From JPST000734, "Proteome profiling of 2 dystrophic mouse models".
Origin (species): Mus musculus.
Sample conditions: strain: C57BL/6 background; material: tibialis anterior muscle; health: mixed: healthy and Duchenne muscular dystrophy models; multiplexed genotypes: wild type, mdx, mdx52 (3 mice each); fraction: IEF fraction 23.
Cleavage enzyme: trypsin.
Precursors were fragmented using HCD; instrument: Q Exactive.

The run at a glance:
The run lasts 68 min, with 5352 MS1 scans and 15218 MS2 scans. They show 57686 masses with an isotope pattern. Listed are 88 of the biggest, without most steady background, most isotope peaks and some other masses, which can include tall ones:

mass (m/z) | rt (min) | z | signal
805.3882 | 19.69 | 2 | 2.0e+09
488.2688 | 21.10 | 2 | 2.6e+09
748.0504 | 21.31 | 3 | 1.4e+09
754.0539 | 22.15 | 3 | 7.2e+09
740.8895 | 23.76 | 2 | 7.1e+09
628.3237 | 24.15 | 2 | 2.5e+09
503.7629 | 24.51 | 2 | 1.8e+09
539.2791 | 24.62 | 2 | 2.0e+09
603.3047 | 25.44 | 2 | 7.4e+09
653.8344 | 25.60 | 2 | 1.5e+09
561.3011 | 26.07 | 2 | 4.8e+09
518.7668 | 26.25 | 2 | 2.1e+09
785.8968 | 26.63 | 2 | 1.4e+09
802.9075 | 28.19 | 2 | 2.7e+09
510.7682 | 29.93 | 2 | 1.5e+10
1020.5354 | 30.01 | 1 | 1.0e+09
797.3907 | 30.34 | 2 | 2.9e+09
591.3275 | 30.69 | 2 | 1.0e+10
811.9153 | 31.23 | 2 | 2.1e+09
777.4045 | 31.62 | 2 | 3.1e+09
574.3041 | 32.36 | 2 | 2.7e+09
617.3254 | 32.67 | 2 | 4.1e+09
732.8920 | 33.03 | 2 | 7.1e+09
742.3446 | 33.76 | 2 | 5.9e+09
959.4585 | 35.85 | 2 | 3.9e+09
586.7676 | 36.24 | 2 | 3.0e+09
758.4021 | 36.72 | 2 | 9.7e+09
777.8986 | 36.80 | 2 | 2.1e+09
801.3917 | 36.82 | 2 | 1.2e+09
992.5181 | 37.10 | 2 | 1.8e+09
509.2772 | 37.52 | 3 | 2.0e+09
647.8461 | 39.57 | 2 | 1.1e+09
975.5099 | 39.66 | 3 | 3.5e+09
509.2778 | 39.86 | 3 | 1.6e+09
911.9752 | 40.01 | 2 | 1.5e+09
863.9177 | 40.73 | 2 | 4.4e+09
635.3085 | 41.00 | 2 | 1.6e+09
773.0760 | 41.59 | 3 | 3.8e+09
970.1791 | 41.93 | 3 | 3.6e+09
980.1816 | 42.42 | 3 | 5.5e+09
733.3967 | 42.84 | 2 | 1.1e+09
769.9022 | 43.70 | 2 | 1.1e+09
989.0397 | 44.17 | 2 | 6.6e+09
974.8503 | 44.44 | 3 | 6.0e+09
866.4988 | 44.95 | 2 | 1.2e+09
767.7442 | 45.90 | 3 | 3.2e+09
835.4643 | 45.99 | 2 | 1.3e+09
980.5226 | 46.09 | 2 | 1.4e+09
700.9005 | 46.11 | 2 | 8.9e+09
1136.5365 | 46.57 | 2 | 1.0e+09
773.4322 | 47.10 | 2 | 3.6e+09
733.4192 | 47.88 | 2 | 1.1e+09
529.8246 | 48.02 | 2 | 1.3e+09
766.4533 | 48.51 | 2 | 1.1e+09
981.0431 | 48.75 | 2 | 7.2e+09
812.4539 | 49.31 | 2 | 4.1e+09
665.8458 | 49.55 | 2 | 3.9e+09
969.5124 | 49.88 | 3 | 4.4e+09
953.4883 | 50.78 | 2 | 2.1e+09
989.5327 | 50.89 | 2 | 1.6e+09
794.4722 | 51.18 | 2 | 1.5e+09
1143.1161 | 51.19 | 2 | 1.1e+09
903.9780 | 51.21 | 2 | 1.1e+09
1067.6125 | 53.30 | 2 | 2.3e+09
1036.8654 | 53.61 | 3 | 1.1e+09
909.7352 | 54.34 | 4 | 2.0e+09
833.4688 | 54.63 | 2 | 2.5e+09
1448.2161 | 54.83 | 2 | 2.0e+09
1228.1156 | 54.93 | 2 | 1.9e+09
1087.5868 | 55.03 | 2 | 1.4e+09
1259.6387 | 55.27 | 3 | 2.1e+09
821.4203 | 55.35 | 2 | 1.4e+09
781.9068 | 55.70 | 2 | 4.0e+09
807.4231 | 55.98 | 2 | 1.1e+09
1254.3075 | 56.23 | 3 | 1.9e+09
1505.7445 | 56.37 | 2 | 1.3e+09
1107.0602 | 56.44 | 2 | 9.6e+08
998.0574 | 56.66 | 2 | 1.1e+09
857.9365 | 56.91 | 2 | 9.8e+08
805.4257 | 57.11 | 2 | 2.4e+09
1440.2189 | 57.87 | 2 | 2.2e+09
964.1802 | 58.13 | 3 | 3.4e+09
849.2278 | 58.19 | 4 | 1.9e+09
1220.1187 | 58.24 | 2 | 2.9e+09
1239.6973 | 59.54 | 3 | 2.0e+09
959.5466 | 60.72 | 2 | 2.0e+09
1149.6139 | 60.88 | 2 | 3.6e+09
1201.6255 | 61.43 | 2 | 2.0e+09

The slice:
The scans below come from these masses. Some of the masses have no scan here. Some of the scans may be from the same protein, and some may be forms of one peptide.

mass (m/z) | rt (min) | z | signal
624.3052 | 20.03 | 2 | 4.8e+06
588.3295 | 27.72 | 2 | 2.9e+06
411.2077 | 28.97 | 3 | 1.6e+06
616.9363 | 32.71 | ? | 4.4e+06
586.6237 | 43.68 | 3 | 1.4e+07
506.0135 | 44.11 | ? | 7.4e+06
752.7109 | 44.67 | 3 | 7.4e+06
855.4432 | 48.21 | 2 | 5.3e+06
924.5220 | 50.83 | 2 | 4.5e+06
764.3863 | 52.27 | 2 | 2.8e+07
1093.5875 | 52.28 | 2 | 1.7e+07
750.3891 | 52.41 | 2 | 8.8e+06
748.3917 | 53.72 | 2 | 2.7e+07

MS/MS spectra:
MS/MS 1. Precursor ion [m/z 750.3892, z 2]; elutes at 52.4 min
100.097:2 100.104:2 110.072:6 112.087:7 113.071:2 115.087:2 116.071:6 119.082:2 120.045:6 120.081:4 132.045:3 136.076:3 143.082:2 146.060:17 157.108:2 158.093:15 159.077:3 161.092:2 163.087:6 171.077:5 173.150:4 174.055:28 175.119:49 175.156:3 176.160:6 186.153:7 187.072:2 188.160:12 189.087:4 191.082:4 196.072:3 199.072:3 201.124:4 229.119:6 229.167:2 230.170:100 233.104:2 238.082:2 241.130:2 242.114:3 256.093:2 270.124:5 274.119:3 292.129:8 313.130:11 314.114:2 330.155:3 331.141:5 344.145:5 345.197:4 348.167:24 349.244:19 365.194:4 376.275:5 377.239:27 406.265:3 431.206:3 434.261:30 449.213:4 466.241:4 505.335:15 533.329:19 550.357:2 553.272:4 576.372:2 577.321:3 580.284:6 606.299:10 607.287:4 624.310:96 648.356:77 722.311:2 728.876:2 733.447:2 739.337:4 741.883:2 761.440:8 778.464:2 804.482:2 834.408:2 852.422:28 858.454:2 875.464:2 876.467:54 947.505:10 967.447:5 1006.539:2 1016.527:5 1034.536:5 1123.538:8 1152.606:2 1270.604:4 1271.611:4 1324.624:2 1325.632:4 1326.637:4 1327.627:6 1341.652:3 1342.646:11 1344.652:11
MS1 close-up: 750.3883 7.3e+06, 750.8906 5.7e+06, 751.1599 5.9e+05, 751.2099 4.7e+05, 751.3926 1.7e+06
Assignment: [TMT6plex]-FGVDLDASTW[Trp->Kynurenin]R (90%)
Source protein: Trifunctional purine biosynthetic protein adenosine-3 (Gart, Q64737)
Peak identities:
175.12,y1
365.19,y2
466.24,y3
553.27,y4
624.31,y5
739.34,y6
852.42,y7
967.45,y8
1123.54,y10
377.24,b1
434.26,b2
533.33,b3
648.36,b4
761.44,b5
876.47,b6
947.51,b7
1034.54,b8
157.11,y1-H2O
158.09,y1-NH3
348.17,y2-NH3
449.21,y3-NH3
606.30,y5-H2O
607.29,y5-NH3
722.31,y6-NH3
834.41,y7-H2O
858.45,b6-H2O
1016.53,b8-H2O
349.24,a1
406.27,a2
505.34,a3
733.45,a5
1006.54,a8
159.08,int AS
161.09,int ST-CO
171.08,int ST-H2O
187.07,int DA
189.09,int ST
201.12,int DL-CO
229.12,int DL
274.12,int TW[Trp->Kynurenin]-H2O
292.13,int TW[Trp->Kynurenin]
344.15,int DLD
112.09,Imm-R-NH3
120.08,Imm-F
230.17,cleaved tag

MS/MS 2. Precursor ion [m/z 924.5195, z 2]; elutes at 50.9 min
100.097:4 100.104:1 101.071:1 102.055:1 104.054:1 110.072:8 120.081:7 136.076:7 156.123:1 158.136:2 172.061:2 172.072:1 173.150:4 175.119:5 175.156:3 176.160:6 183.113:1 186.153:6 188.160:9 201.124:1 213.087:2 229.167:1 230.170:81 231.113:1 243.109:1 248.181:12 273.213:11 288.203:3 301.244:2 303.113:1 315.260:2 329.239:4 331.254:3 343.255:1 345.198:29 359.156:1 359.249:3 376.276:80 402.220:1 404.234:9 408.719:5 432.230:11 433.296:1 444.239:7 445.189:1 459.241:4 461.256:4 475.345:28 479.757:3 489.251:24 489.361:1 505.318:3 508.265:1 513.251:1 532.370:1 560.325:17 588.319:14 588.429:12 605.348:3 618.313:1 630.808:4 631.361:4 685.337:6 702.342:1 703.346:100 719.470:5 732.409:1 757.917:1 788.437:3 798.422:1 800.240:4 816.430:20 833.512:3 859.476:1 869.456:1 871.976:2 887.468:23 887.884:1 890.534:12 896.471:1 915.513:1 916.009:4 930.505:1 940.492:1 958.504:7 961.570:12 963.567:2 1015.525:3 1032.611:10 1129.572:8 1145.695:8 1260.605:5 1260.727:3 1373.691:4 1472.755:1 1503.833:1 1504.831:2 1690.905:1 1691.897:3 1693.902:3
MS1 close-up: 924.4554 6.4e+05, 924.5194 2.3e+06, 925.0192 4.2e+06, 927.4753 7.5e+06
Assignment: [TMT6plex]-DSGVDIAAGNMLVK[TMT6plex] (99%)
Source protein: Trifunctional purine biosynthetic protein adenosine-3 (Gart, Q64737)
Peak identities:
376.28,y1
475.35,y2
588.43,y3
719.47,y4
833.51,y5
890.53,y6
961.57,y7
1032.61,y8
1145.70,y9
1260.73,y10
1503.83,y13
345.20,b1
432.23,b2
489.25,b3
588.32,b4
703.35,b5
816.43,b6
887.47,b7
958.50,b8
1015.53,b9
1129.57,b10
1260.61,b11
1373.69,b12
1472.76,b13
359.25,y1-NH3
685.34,b5-H2O
798.42,b6-H2O
869.46,b7-H2O
940.49,b8-H2O
404.23,a2
461.26,a3
560.33,a4
788.44,a6
859.48,a7
930.51,a8
915.51,p-H2O 2+
916.01,p-NH3 2+
172.07,int GN
243.11,int AGN
303.11,int GNM
359.16,int SGVD
104.05,Imm-M
230.17,cleaved tag

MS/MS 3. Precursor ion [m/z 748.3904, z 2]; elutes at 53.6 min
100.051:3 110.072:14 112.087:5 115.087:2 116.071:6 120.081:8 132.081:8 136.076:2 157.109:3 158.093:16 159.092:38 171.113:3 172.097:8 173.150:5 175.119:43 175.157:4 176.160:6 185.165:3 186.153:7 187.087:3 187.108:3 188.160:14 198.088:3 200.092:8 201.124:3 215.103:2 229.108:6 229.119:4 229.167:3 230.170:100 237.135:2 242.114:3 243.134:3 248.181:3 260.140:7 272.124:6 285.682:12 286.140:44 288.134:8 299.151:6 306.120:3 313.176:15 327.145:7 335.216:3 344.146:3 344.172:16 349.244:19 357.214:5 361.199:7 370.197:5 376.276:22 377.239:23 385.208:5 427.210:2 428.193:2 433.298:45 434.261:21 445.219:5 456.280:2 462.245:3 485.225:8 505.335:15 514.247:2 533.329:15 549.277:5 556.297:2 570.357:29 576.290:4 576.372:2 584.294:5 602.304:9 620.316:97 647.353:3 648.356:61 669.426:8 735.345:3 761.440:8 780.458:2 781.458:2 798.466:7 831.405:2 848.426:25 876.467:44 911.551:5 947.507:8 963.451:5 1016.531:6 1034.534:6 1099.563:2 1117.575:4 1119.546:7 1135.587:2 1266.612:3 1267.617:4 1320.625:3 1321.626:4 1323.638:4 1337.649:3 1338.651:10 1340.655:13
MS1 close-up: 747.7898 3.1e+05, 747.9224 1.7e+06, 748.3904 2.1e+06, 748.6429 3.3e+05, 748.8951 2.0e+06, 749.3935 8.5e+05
Against scan 1, this peptide measures about 4.00 Da lighter. Shared peaks include scan 1's b2, b3, b4, b5, b6, b7, b8 and y1. Moved by the same mass: scan 1's y2 to 361.20, y3 to 462.25, y4 to 549.28, y5 to 620.32, y6 to 735.35.
Assignment: [TMT6plex]-FGVDLDASTWR (99%)
Source protein: Trifunctional purine biosynthetic protein adenosine-3 (Gart, Q64737)
Peak identities:
175.12,y1
361.20,y2
462.25,y3
549.28,y4
620.32,y5
735.35,y6
848.43,y7
963.45,y8
1119.55,y10
377.24,b1
434.26,b2
533.33,b3
648.36,b4
761.44,b5
876.47,b6
947.51,b7
1034.53,b8
1135.59,b9
157.11,y1-H2O
158.09,y1-NH3
344.17,y2-NH3
445.22,y3-NH3
602.30,y5-H2O
831.41,y7-NH3
1016.53,b8-H2O
1117.58,b9-H2O
349.24,a1
505.34,a3
187.11,int VD-CO
201.12,int DL-CO
215.10,int VD
229.12,int DL
260.14,int TW-CO
272.12,int GVD
288.13,int TW
344.15,int DLD
385.21,int GVDL
112.09,Imm-R-NH3
120.08,Imm-F
159.09,Imm-W
230.17,cleaved tag

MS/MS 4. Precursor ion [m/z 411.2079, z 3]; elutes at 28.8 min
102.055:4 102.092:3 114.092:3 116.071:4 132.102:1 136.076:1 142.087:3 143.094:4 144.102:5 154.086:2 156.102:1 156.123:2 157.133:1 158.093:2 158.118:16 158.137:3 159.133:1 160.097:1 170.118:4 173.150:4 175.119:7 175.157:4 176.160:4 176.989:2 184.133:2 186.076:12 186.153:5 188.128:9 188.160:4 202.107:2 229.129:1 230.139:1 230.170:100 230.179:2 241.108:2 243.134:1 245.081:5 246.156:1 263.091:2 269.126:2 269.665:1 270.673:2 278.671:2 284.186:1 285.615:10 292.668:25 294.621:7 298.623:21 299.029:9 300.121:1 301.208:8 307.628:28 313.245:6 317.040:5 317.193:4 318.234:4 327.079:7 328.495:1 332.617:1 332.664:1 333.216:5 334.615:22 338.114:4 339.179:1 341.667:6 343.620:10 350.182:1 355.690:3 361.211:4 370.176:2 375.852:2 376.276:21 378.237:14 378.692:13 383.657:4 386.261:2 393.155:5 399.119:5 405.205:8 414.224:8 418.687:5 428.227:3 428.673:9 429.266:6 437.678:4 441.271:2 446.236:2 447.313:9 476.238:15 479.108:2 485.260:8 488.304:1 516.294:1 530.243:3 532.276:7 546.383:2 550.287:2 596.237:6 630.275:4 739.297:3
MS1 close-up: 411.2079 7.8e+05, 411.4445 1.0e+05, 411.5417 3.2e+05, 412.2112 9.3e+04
Assignment: [TMT6plex]-MDGDVAK[TMT6plex] plus a calcium ion in place of two protons (+37.947 Da), site not determined (40%)
Source protein: Nebulin (Neb, A0A571BF58), if the peptide is right
Peak identities:
376.28,y1
447.31,y2
546.38,y3
350.18,y4 2+
378.69,y5 2+
361.21,b1
476.24,b2
341.67,y4-NH3 2+
370.18,y5-NH3 2+
333.22,a1
405.21,p-H2O 3+
230.17,cleaved tag

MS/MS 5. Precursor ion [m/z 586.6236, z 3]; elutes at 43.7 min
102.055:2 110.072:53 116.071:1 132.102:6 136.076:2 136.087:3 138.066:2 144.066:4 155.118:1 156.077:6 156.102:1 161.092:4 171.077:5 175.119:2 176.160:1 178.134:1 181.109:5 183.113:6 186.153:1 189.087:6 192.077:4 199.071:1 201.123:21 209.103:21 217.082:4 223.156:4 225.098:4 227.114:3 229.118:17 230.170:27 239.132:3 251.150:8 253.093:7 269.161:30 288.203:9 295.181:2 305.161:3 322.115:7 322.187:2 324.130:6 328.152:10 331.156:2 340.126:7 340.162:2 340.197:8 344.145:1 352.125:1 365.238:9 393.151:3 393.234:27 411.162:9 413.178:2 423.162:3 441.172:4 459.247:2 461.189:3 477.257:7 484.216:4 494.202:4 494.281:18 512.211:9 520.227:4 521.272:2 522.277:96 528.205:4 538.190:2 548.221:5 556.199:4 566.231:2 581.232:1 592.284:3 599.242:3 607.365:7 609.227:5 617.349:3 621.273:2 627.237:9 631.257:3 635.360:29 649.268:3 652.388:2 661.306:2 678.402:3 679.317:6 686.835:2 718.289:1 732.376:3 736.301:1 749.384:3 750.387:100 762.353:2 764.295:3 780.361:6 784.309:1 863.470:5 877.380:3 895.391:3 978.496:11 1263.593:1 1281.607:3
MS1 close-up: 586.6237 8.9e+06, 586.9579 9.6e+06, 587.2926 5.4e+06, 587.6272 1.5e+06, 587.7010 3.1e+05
Assignment: [TMT6plex]-YEIDLDTSDHAHL (99%)
Source protein: ATP-dependent 6-phosphofructokinase, muscle type (Pfkm, P47857)
Peak identities:
132.10,y1
269.16,y2
340.20,y3
477.26,y4
239.13,y4 2+
592.28,y5
679.32,y6
340.16,y6 2+
780.36,y7
895.39,y8
393.23,b1
522.28,b2
635.36,b3
750.39,b4
863.47,b5
978.50,b6
1281.61,b9
251.15,y2-H2O
322.19,y3-H2O
459.25,y4-H2O
661.31,y6-H2O
331.16,y6-H2O 2+
762.35,y7-H2O
877.38,y8-H2O
617.35,b3-H2O
732.38,b4-H2O
1263.59,b9-H2O
365.24,a1
494.28,a2
607.37,a3
161.09,int TS-CO
171.08,int TS-H2O
181.11,int HA-CO
189.09,int TS
199.07,int DT-H2O
201.12,int ID-CO
209.10,int HA
217.08,int DT
225.10,int DH-CO
229.12,int ID
253.09,int DH
322.12,int SDH-H2O
324.13,int DHA
340.13,int SDH
344.15,int DLD
411.16,int SDHA
441.17,int TSDH
461.19,int DHAH
102.06,Imm-E
110.07,Imm-H
136.08,Imm-Y
230.17,cleaved tag

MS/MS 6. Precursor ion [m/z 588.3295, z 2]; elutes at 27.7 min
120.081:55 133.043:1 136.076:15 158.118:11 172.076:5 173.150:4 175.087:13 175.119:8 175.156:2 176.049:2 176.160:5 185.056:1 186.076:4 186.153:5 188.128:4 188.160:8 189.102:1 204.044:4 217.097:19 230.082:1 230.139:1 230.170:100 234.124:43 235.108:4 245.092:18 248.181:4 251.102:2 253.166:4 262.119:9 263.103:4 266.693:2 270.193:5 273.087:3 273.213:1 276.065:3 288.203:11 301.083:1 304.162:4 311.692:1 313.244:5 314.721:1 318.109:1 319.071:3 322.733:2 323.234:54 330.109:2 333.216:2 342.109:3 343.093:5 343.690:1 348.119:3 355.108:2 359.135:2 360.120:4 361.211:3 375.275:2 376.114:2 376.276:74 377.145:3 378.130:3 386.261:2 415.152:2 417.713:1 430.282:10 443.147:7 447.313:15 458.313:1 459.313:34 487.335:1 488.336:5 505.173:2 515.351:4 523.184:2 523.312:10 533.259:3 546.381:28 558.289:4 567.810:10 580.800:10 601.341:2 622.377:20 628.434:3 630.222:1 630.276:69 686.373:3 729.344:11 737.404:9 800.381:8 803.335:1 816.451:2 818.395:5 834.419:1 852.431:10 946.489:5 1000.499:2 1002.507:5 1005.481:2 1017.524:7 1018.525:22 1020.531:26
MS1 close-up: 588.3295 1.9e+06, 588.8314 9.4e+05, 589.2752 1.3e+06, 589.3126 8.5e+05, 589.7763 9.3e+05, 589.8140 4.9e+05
Assignment: [TMT6plex]-MDGD[Dehydrated]VAK[TMT6plex] (85%); or [TMT6plex]-MD[Dehydrated]GDVAK[TMT6plex] (5%)
Positional isomers that this scan does not fully resolve.
Source protein: Nebulin (Neb, A0A571BF58)
Peak identities (top candidate):
376.28,y1
447.31,y2
546.38,y3
361.21,b1
533.26,b3
630.28,b4
729.34,b5
800.38,b6
430.28,y2-NH3
333.22,a1
230.17,cleaved tag

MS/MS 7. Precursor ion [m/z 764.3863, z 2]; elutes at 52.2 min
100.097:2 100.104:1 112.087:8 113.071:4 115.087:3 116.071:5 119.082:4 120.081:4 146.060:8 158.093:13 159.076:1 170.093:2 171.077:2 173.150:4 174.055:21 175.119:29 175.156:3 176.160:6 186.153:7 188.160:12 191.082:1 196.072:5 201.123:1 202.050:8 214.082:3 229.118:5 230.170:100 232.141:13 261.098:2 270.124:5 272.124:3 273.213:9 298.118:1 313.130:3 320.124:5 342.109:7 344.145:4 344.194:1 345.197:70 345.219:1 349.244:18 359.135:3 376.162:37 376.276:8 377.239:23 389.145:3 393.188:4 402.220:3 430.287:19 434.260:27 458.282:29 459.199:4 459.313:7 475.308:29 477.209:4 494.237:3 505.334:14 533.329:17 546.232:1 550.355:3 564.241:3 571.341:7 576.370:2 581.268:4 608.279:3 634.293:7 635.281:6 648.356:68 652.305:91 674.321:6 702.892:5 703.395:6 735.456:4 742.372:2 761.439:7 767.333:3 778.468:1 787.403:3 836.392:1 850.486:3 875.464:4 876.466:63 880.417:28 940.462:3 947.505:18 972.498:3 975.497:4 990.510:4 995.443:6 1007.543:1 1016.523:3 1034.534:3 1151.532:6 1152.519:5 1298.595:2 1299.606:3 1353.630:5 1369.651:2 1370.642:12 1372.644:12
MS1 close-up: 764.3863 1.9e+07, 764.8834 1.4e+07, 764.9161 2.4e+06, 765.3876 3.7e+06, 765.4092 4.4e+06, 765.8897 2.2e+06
Against scan 3, the neutral mass is about 31.99 Da heavier. The peaks in common include scan 3's b2, b3, b4, b5, b6, b7, b8 and y1. Shifted by that mass: that scan's y2 to 393.19, y3 to 494.24, y4 to 581.27, y5 to 652.31, y6 to 767.33.
Assignment: [TMT6plex]-FGVDLDASTW[Dioxidation]R (90%)
Source protein: Trifunctional purine biosynthetic protein adenosine-3 (Gart, Q64737)
Peak identities:
175.12,y1
393.19,y2
494.24,y3
581.27,y4
652.31,y5
767.33,y6
880.42,y7
995.44,y8
1151.53,y10
377.24,b1
434.26,b2
533.33,b3
648.36,b4
761.44,b5
876.47,b6
947.51,b7
1034.53,b8
158.09,y1-NH3
376.16,y2-NH3
477.21,y3-NH3
564.24,y4-NH3
634.29,y5-H2O
635.28,y5-NH3
1016.52,b8-H2O
349.24,a1
505.33,a3
159.08,int AS
201.12,int DL-CO
229.12,int DL
272.12,int GVD
320.12,int TW[Dioxidation]
344.15,int DLD
112.09,Imm-R-NH3
120.08,Imm-F
230.17,cleaved tag

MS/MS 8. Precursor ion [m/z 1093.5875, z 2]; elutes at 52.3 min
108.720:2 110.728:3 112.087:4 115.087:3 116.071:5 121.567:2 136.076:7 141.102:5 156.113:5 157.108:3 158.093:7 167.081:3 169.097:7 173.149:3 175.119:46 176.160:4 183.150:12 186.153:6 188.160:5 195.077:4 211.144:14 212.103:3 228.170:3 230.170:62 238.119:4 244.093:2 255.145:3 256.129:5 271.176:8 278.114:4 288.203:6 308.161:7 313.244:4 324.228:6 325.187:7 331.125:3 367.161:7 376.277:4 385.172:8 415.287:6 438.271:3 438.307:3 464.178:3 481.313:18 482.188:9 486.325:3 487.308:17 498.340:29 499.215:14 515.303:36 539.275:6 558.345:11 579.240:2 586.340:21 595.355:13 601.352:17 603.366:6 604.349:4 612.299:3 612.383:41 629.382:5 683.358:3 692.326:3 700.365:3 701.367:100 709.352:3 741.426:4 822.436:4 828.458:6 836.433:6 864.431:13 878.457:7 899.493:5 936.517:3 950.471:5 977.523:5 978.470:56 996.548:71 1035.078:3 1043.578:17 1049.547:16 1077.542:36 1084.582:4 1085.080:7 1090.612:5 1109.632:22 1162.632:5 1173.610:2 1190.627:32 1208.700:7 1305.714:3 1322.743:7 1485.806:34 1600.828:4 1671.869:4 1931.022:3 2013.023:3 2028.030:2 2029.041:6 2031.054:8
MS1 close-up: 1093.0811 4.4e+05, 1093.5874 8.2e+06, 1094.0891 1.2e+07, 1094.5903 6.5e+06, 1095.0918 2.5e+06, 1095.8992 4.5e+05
Assignment: [TMT6plex]-GK[Succinyl]ADYNVLPASENPLLR (90%)
Source protein: Nebulin (Neb, A0A571BF58)
Peak identities:
175.12,y1
288.20,y2
498.34,y4
612.38,y5
741.43,y6
828.46,y7
899.49,y8
996.55,y9
1109.63,y10
1208.70,y11
1322.74,y12
1485.81,y13
1600.83,y14
1671.87,y15
836.43,y15 2+
515.30,b2
586.34,b3
701.37,b4
864.43,b5
978.47,b6
1077.54,b7
1190.63,b8
157.11,y1-H2O
158.09,y1-NH3
271.18,y2-NH3
481.31,y4-NH3
595.36,y5-NH3
1305.71,y12-NH3
683.36,b4-H2O
1173.61,b8-NH3
487.31,a2
558.35,a3
1049.55,a7
1162.63,a8
1084.58,p-H2O 2+
1085.08,p-NH3 2+
141.10,int PA-CO
169.10,int PA
183.15,int LP-CO
211.14,int LP
212.10,int NP
238.12,int PAS-H2O
244.09,int EN
256.13,int PAS
278.11,int YN
324.23,int PLL
325.19,int NPL
331.13,int SEN
385.17,int PASE
438.27,int NPLL
464.18,int ADYN
499.22,int PASEN
112.09,Imm-R-NH3
136.08,Imm-Y
230.17,cleaved tag

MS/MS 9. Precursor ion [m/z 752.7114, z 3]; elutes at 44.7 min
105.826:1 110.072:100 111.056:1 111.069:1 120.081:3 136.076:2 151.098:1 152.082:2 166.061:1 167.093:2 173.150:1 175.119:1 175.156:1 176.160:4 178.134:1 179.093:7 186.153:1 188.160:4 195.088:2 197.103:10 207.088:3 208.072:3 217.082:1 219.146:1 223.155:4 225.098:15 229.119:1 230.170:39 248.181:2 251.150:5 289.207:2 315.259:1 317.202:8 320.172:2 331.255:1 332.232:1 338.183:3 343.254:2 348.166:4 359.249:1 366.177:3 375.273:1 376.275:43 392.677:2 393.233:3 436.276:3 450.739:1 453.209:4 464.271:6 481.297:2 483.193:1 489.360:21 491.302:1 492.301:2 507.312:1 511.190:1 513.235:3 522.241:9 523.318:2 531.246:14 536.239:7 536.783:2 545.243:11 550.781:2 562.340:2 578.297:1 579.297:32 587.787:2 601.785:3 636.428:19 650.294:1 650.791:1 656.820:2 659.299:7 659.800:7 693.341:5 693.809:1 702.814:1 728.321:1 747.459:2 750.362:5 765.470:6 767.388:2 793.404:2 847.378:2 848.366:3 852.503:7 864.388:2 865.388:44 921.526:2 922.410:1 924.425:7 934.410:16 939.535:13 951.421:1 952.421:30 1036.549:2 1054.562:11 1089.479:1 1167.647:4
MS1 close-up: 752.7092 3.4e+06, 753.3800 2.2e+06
Assignment: [TMT6plex]-SFDNGDSHLDSSEFLK[TMT6plex] (99%)
Source protein: Follistatin-related protein 1 (Fstl1, Q62356)
Peak identities:
376.28,y1
489.36,y2
636.43,y3
765.47,y4
852.50,y5
939.54,y6
1054.56,y7
1167.65,y8
317.20,b1
464.27,b2
579.30,b3
693.34,b4
750.36,b5
865.39,b6
952.42,b7
1089.48,b8
545.24,b8 2+
601.79,b9 2+
659.30,b10 2+
702.81,b11 2+
359.25,y1-NH3
747.46,y4-H2O
921.53,y6-H2O
1036.55,y7-H2O
847.38,b6-H2O
848.37,b6-NH3
934.41,b7-H2O
536.24,b8-H2O 2+
650.29,b10-H2O 2+
650.79,b10-NH3 2+
693.81,b11-H2O 2+
289.21,a1
436.28,a2
924.43,a7
197.10,int SH-CO
207.09,int SH-H2O
217.08,int SE
223.16,int HL-CO
225.10,int SH
229.12,int LD
251.15,int HL
320.17,int SHL-H2O
338.18,int SHL
366.18,int HLD
453.21,int DSHL
110.07,Imm-H
120.08,Imm-F
230.17,cleaved tag
659.80,b10 2+ M+1

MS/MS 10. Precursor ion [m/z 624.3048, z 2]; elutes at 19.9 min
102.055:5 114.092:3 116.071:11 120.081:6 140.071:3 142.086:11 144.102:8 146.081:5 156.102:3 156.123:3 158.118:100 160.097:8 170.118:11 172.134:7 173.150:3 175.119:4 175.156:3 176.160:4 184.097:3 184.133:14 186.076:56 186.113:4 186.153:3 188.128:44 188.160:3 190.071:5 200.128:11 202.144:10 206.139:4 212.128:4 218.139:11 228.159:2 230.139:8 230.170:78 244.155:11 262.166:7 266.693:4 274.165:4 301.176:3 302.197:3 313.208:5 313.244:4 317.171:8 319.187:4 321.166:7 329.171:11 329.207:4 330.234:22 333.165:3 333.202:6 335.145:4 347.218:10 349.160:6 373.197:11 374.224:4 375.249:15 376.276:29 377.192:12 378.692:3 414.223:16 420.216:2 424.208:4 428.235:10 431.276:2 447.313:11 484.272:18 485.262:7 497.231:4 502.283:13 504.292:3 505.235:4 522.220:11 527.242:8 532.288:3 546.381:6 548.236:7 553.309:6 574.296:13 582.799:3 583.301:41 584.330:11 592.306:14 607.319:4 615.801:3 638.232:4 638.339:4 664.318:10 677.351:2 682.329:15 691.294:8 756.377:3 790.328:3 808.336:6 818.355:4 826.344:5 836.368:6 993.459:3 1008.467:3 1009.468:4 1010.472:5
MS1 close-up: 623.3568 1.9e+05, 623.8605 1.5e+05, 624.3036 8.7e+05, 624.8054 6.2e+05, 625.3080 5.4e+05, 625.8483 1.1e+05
Assignment: [TMT6plex]-M[Oxidation]DGDVAK[TMT6plex] + a calcium ion in place of two protons (+37.947 Da) (site open) (25%)
Source protein: Nebulin (Neb, A0A571BF58), if the peptide is right
Peak identities:
376.28,y1
447.31,y2
546.38,y3
756.38,y5
378.69,y5 2+
682.33,y4-NH3
428.24,b2-CH4SO
638.23,b4-CH4SO
808.34,b6-CH4SO
592.31,p-CH4SO 2+
230.17,cleaved tag

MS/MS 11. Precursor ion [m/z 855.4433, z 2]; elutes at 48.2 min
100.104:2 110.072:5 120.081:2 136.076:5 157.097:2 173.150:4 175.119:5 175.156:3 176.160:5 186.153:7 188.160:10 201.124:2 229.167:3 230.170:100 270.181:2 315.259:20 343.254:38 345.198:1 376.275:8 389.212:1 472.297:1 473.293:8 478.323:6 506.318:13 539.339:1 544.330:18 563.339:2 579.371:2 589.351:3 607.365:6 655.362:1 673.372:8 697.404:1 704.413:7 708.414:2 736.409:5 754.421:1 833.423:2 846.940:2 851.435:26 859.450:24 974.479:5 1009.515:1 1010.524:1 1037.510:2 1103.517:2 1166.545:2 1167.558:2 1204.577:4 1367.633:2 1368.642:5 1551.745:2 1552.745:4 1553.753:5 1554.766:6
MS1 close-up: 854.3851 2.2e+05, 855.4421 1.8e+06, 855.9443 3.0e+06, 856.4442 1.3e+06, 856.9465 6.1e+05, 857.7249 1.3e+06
Assignment: [TMT6plex]-LYTEDWEAD[Dehydrated]K[TMT6plex] (90%)
Source protein: Nebulin (Neb, A0A571BF58)
Peak identities:
376.28,y1
473.29,y2
544.33,y3
673.37,y4
859.45,y5
974.48,y6
1103.52,y7
1204.58,y8
1367.63,y9
343.25,b1
506.32,b2
607.37,b3
736.41,b4
851.44,b5
1037.51,b6
655.36,y4-H2O
589.35,b3-H2O
833.42,b5-H2O
315.26,a1
478.32,a2
579.37,a3
708.41,a4
1009.52,a6
136.08,Imm-Y
230.17,cleaved tag
1010.52,a6 M+1

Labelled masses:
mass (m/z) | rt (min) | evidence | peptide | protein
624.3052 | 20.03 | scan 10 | [TMT6plex]-M[Oxidation]DGDVAK[TMT6plex] and a calcium ion in place of two protons (+37.947 Da), position not fixed by the fragments (only a guess) | Neb, if the peptide is right
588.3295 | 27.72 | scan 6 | [TMT6plex]-MDGD[Dehydrated]VAK[TMT6plex] (site uncertain) | Neb
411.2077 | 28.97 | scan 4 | [TMT6plex]-MDGDVAK[TMT6plex] plus a calcium ion in place of two protons (+37.947 Da), site not determined (only a guess) | Neb, if the peptide is right
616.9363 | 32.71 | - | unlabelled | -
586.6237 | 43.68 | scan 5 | [TMT6plex]-YEIDLDTSDHAHL | Pfkm
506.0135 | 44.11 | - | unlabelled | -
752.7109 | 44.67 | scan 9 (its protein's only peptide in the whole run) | [TMT6plex]-SFDNGDSHLDSSEFLK[TMT6plex] | Fstl1 (rests on one peptide)
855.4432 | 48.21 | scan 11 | [TMT6plex]-LYTEDWEAD[Dehydrated]K[TMT6plex] | Neb
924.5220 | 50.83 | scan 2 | [TMT6plex]-DSGVDIAAGNMLVK[TMT6plex] | Gart
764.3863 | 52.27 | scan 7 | [TMT6plex]-FGVDLDASTW[Dioxidation]R | Gart
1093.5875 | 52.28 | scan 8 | [TMT6plex]-GK[Succinyl]ADYNVLPASENPLLR | Neb
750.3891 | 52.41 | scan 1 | [TMT6plex]-FGVDLDASTW[Trp->Kynurenin]R | Gart
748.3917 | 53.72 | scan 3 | [TMT6plex]-FGVDLDASTWR | Gart

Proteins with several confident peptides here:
- Scans 1, 2, 3 and 7: 2 peptides of Trifunctional purine biosynthetic protein adenosine-3 (Gart, Q64737). These scans cover residues 439-452 and 698-708 of its 1010 residues.
- Scans 6, 8 and 11: 3 peptides of Nebulin (Neb, A0A571BF58). These scans cover residues 134-140, 201-210 and 352-368 of its 7523 residues. Scans 4 and 10 may belong here too.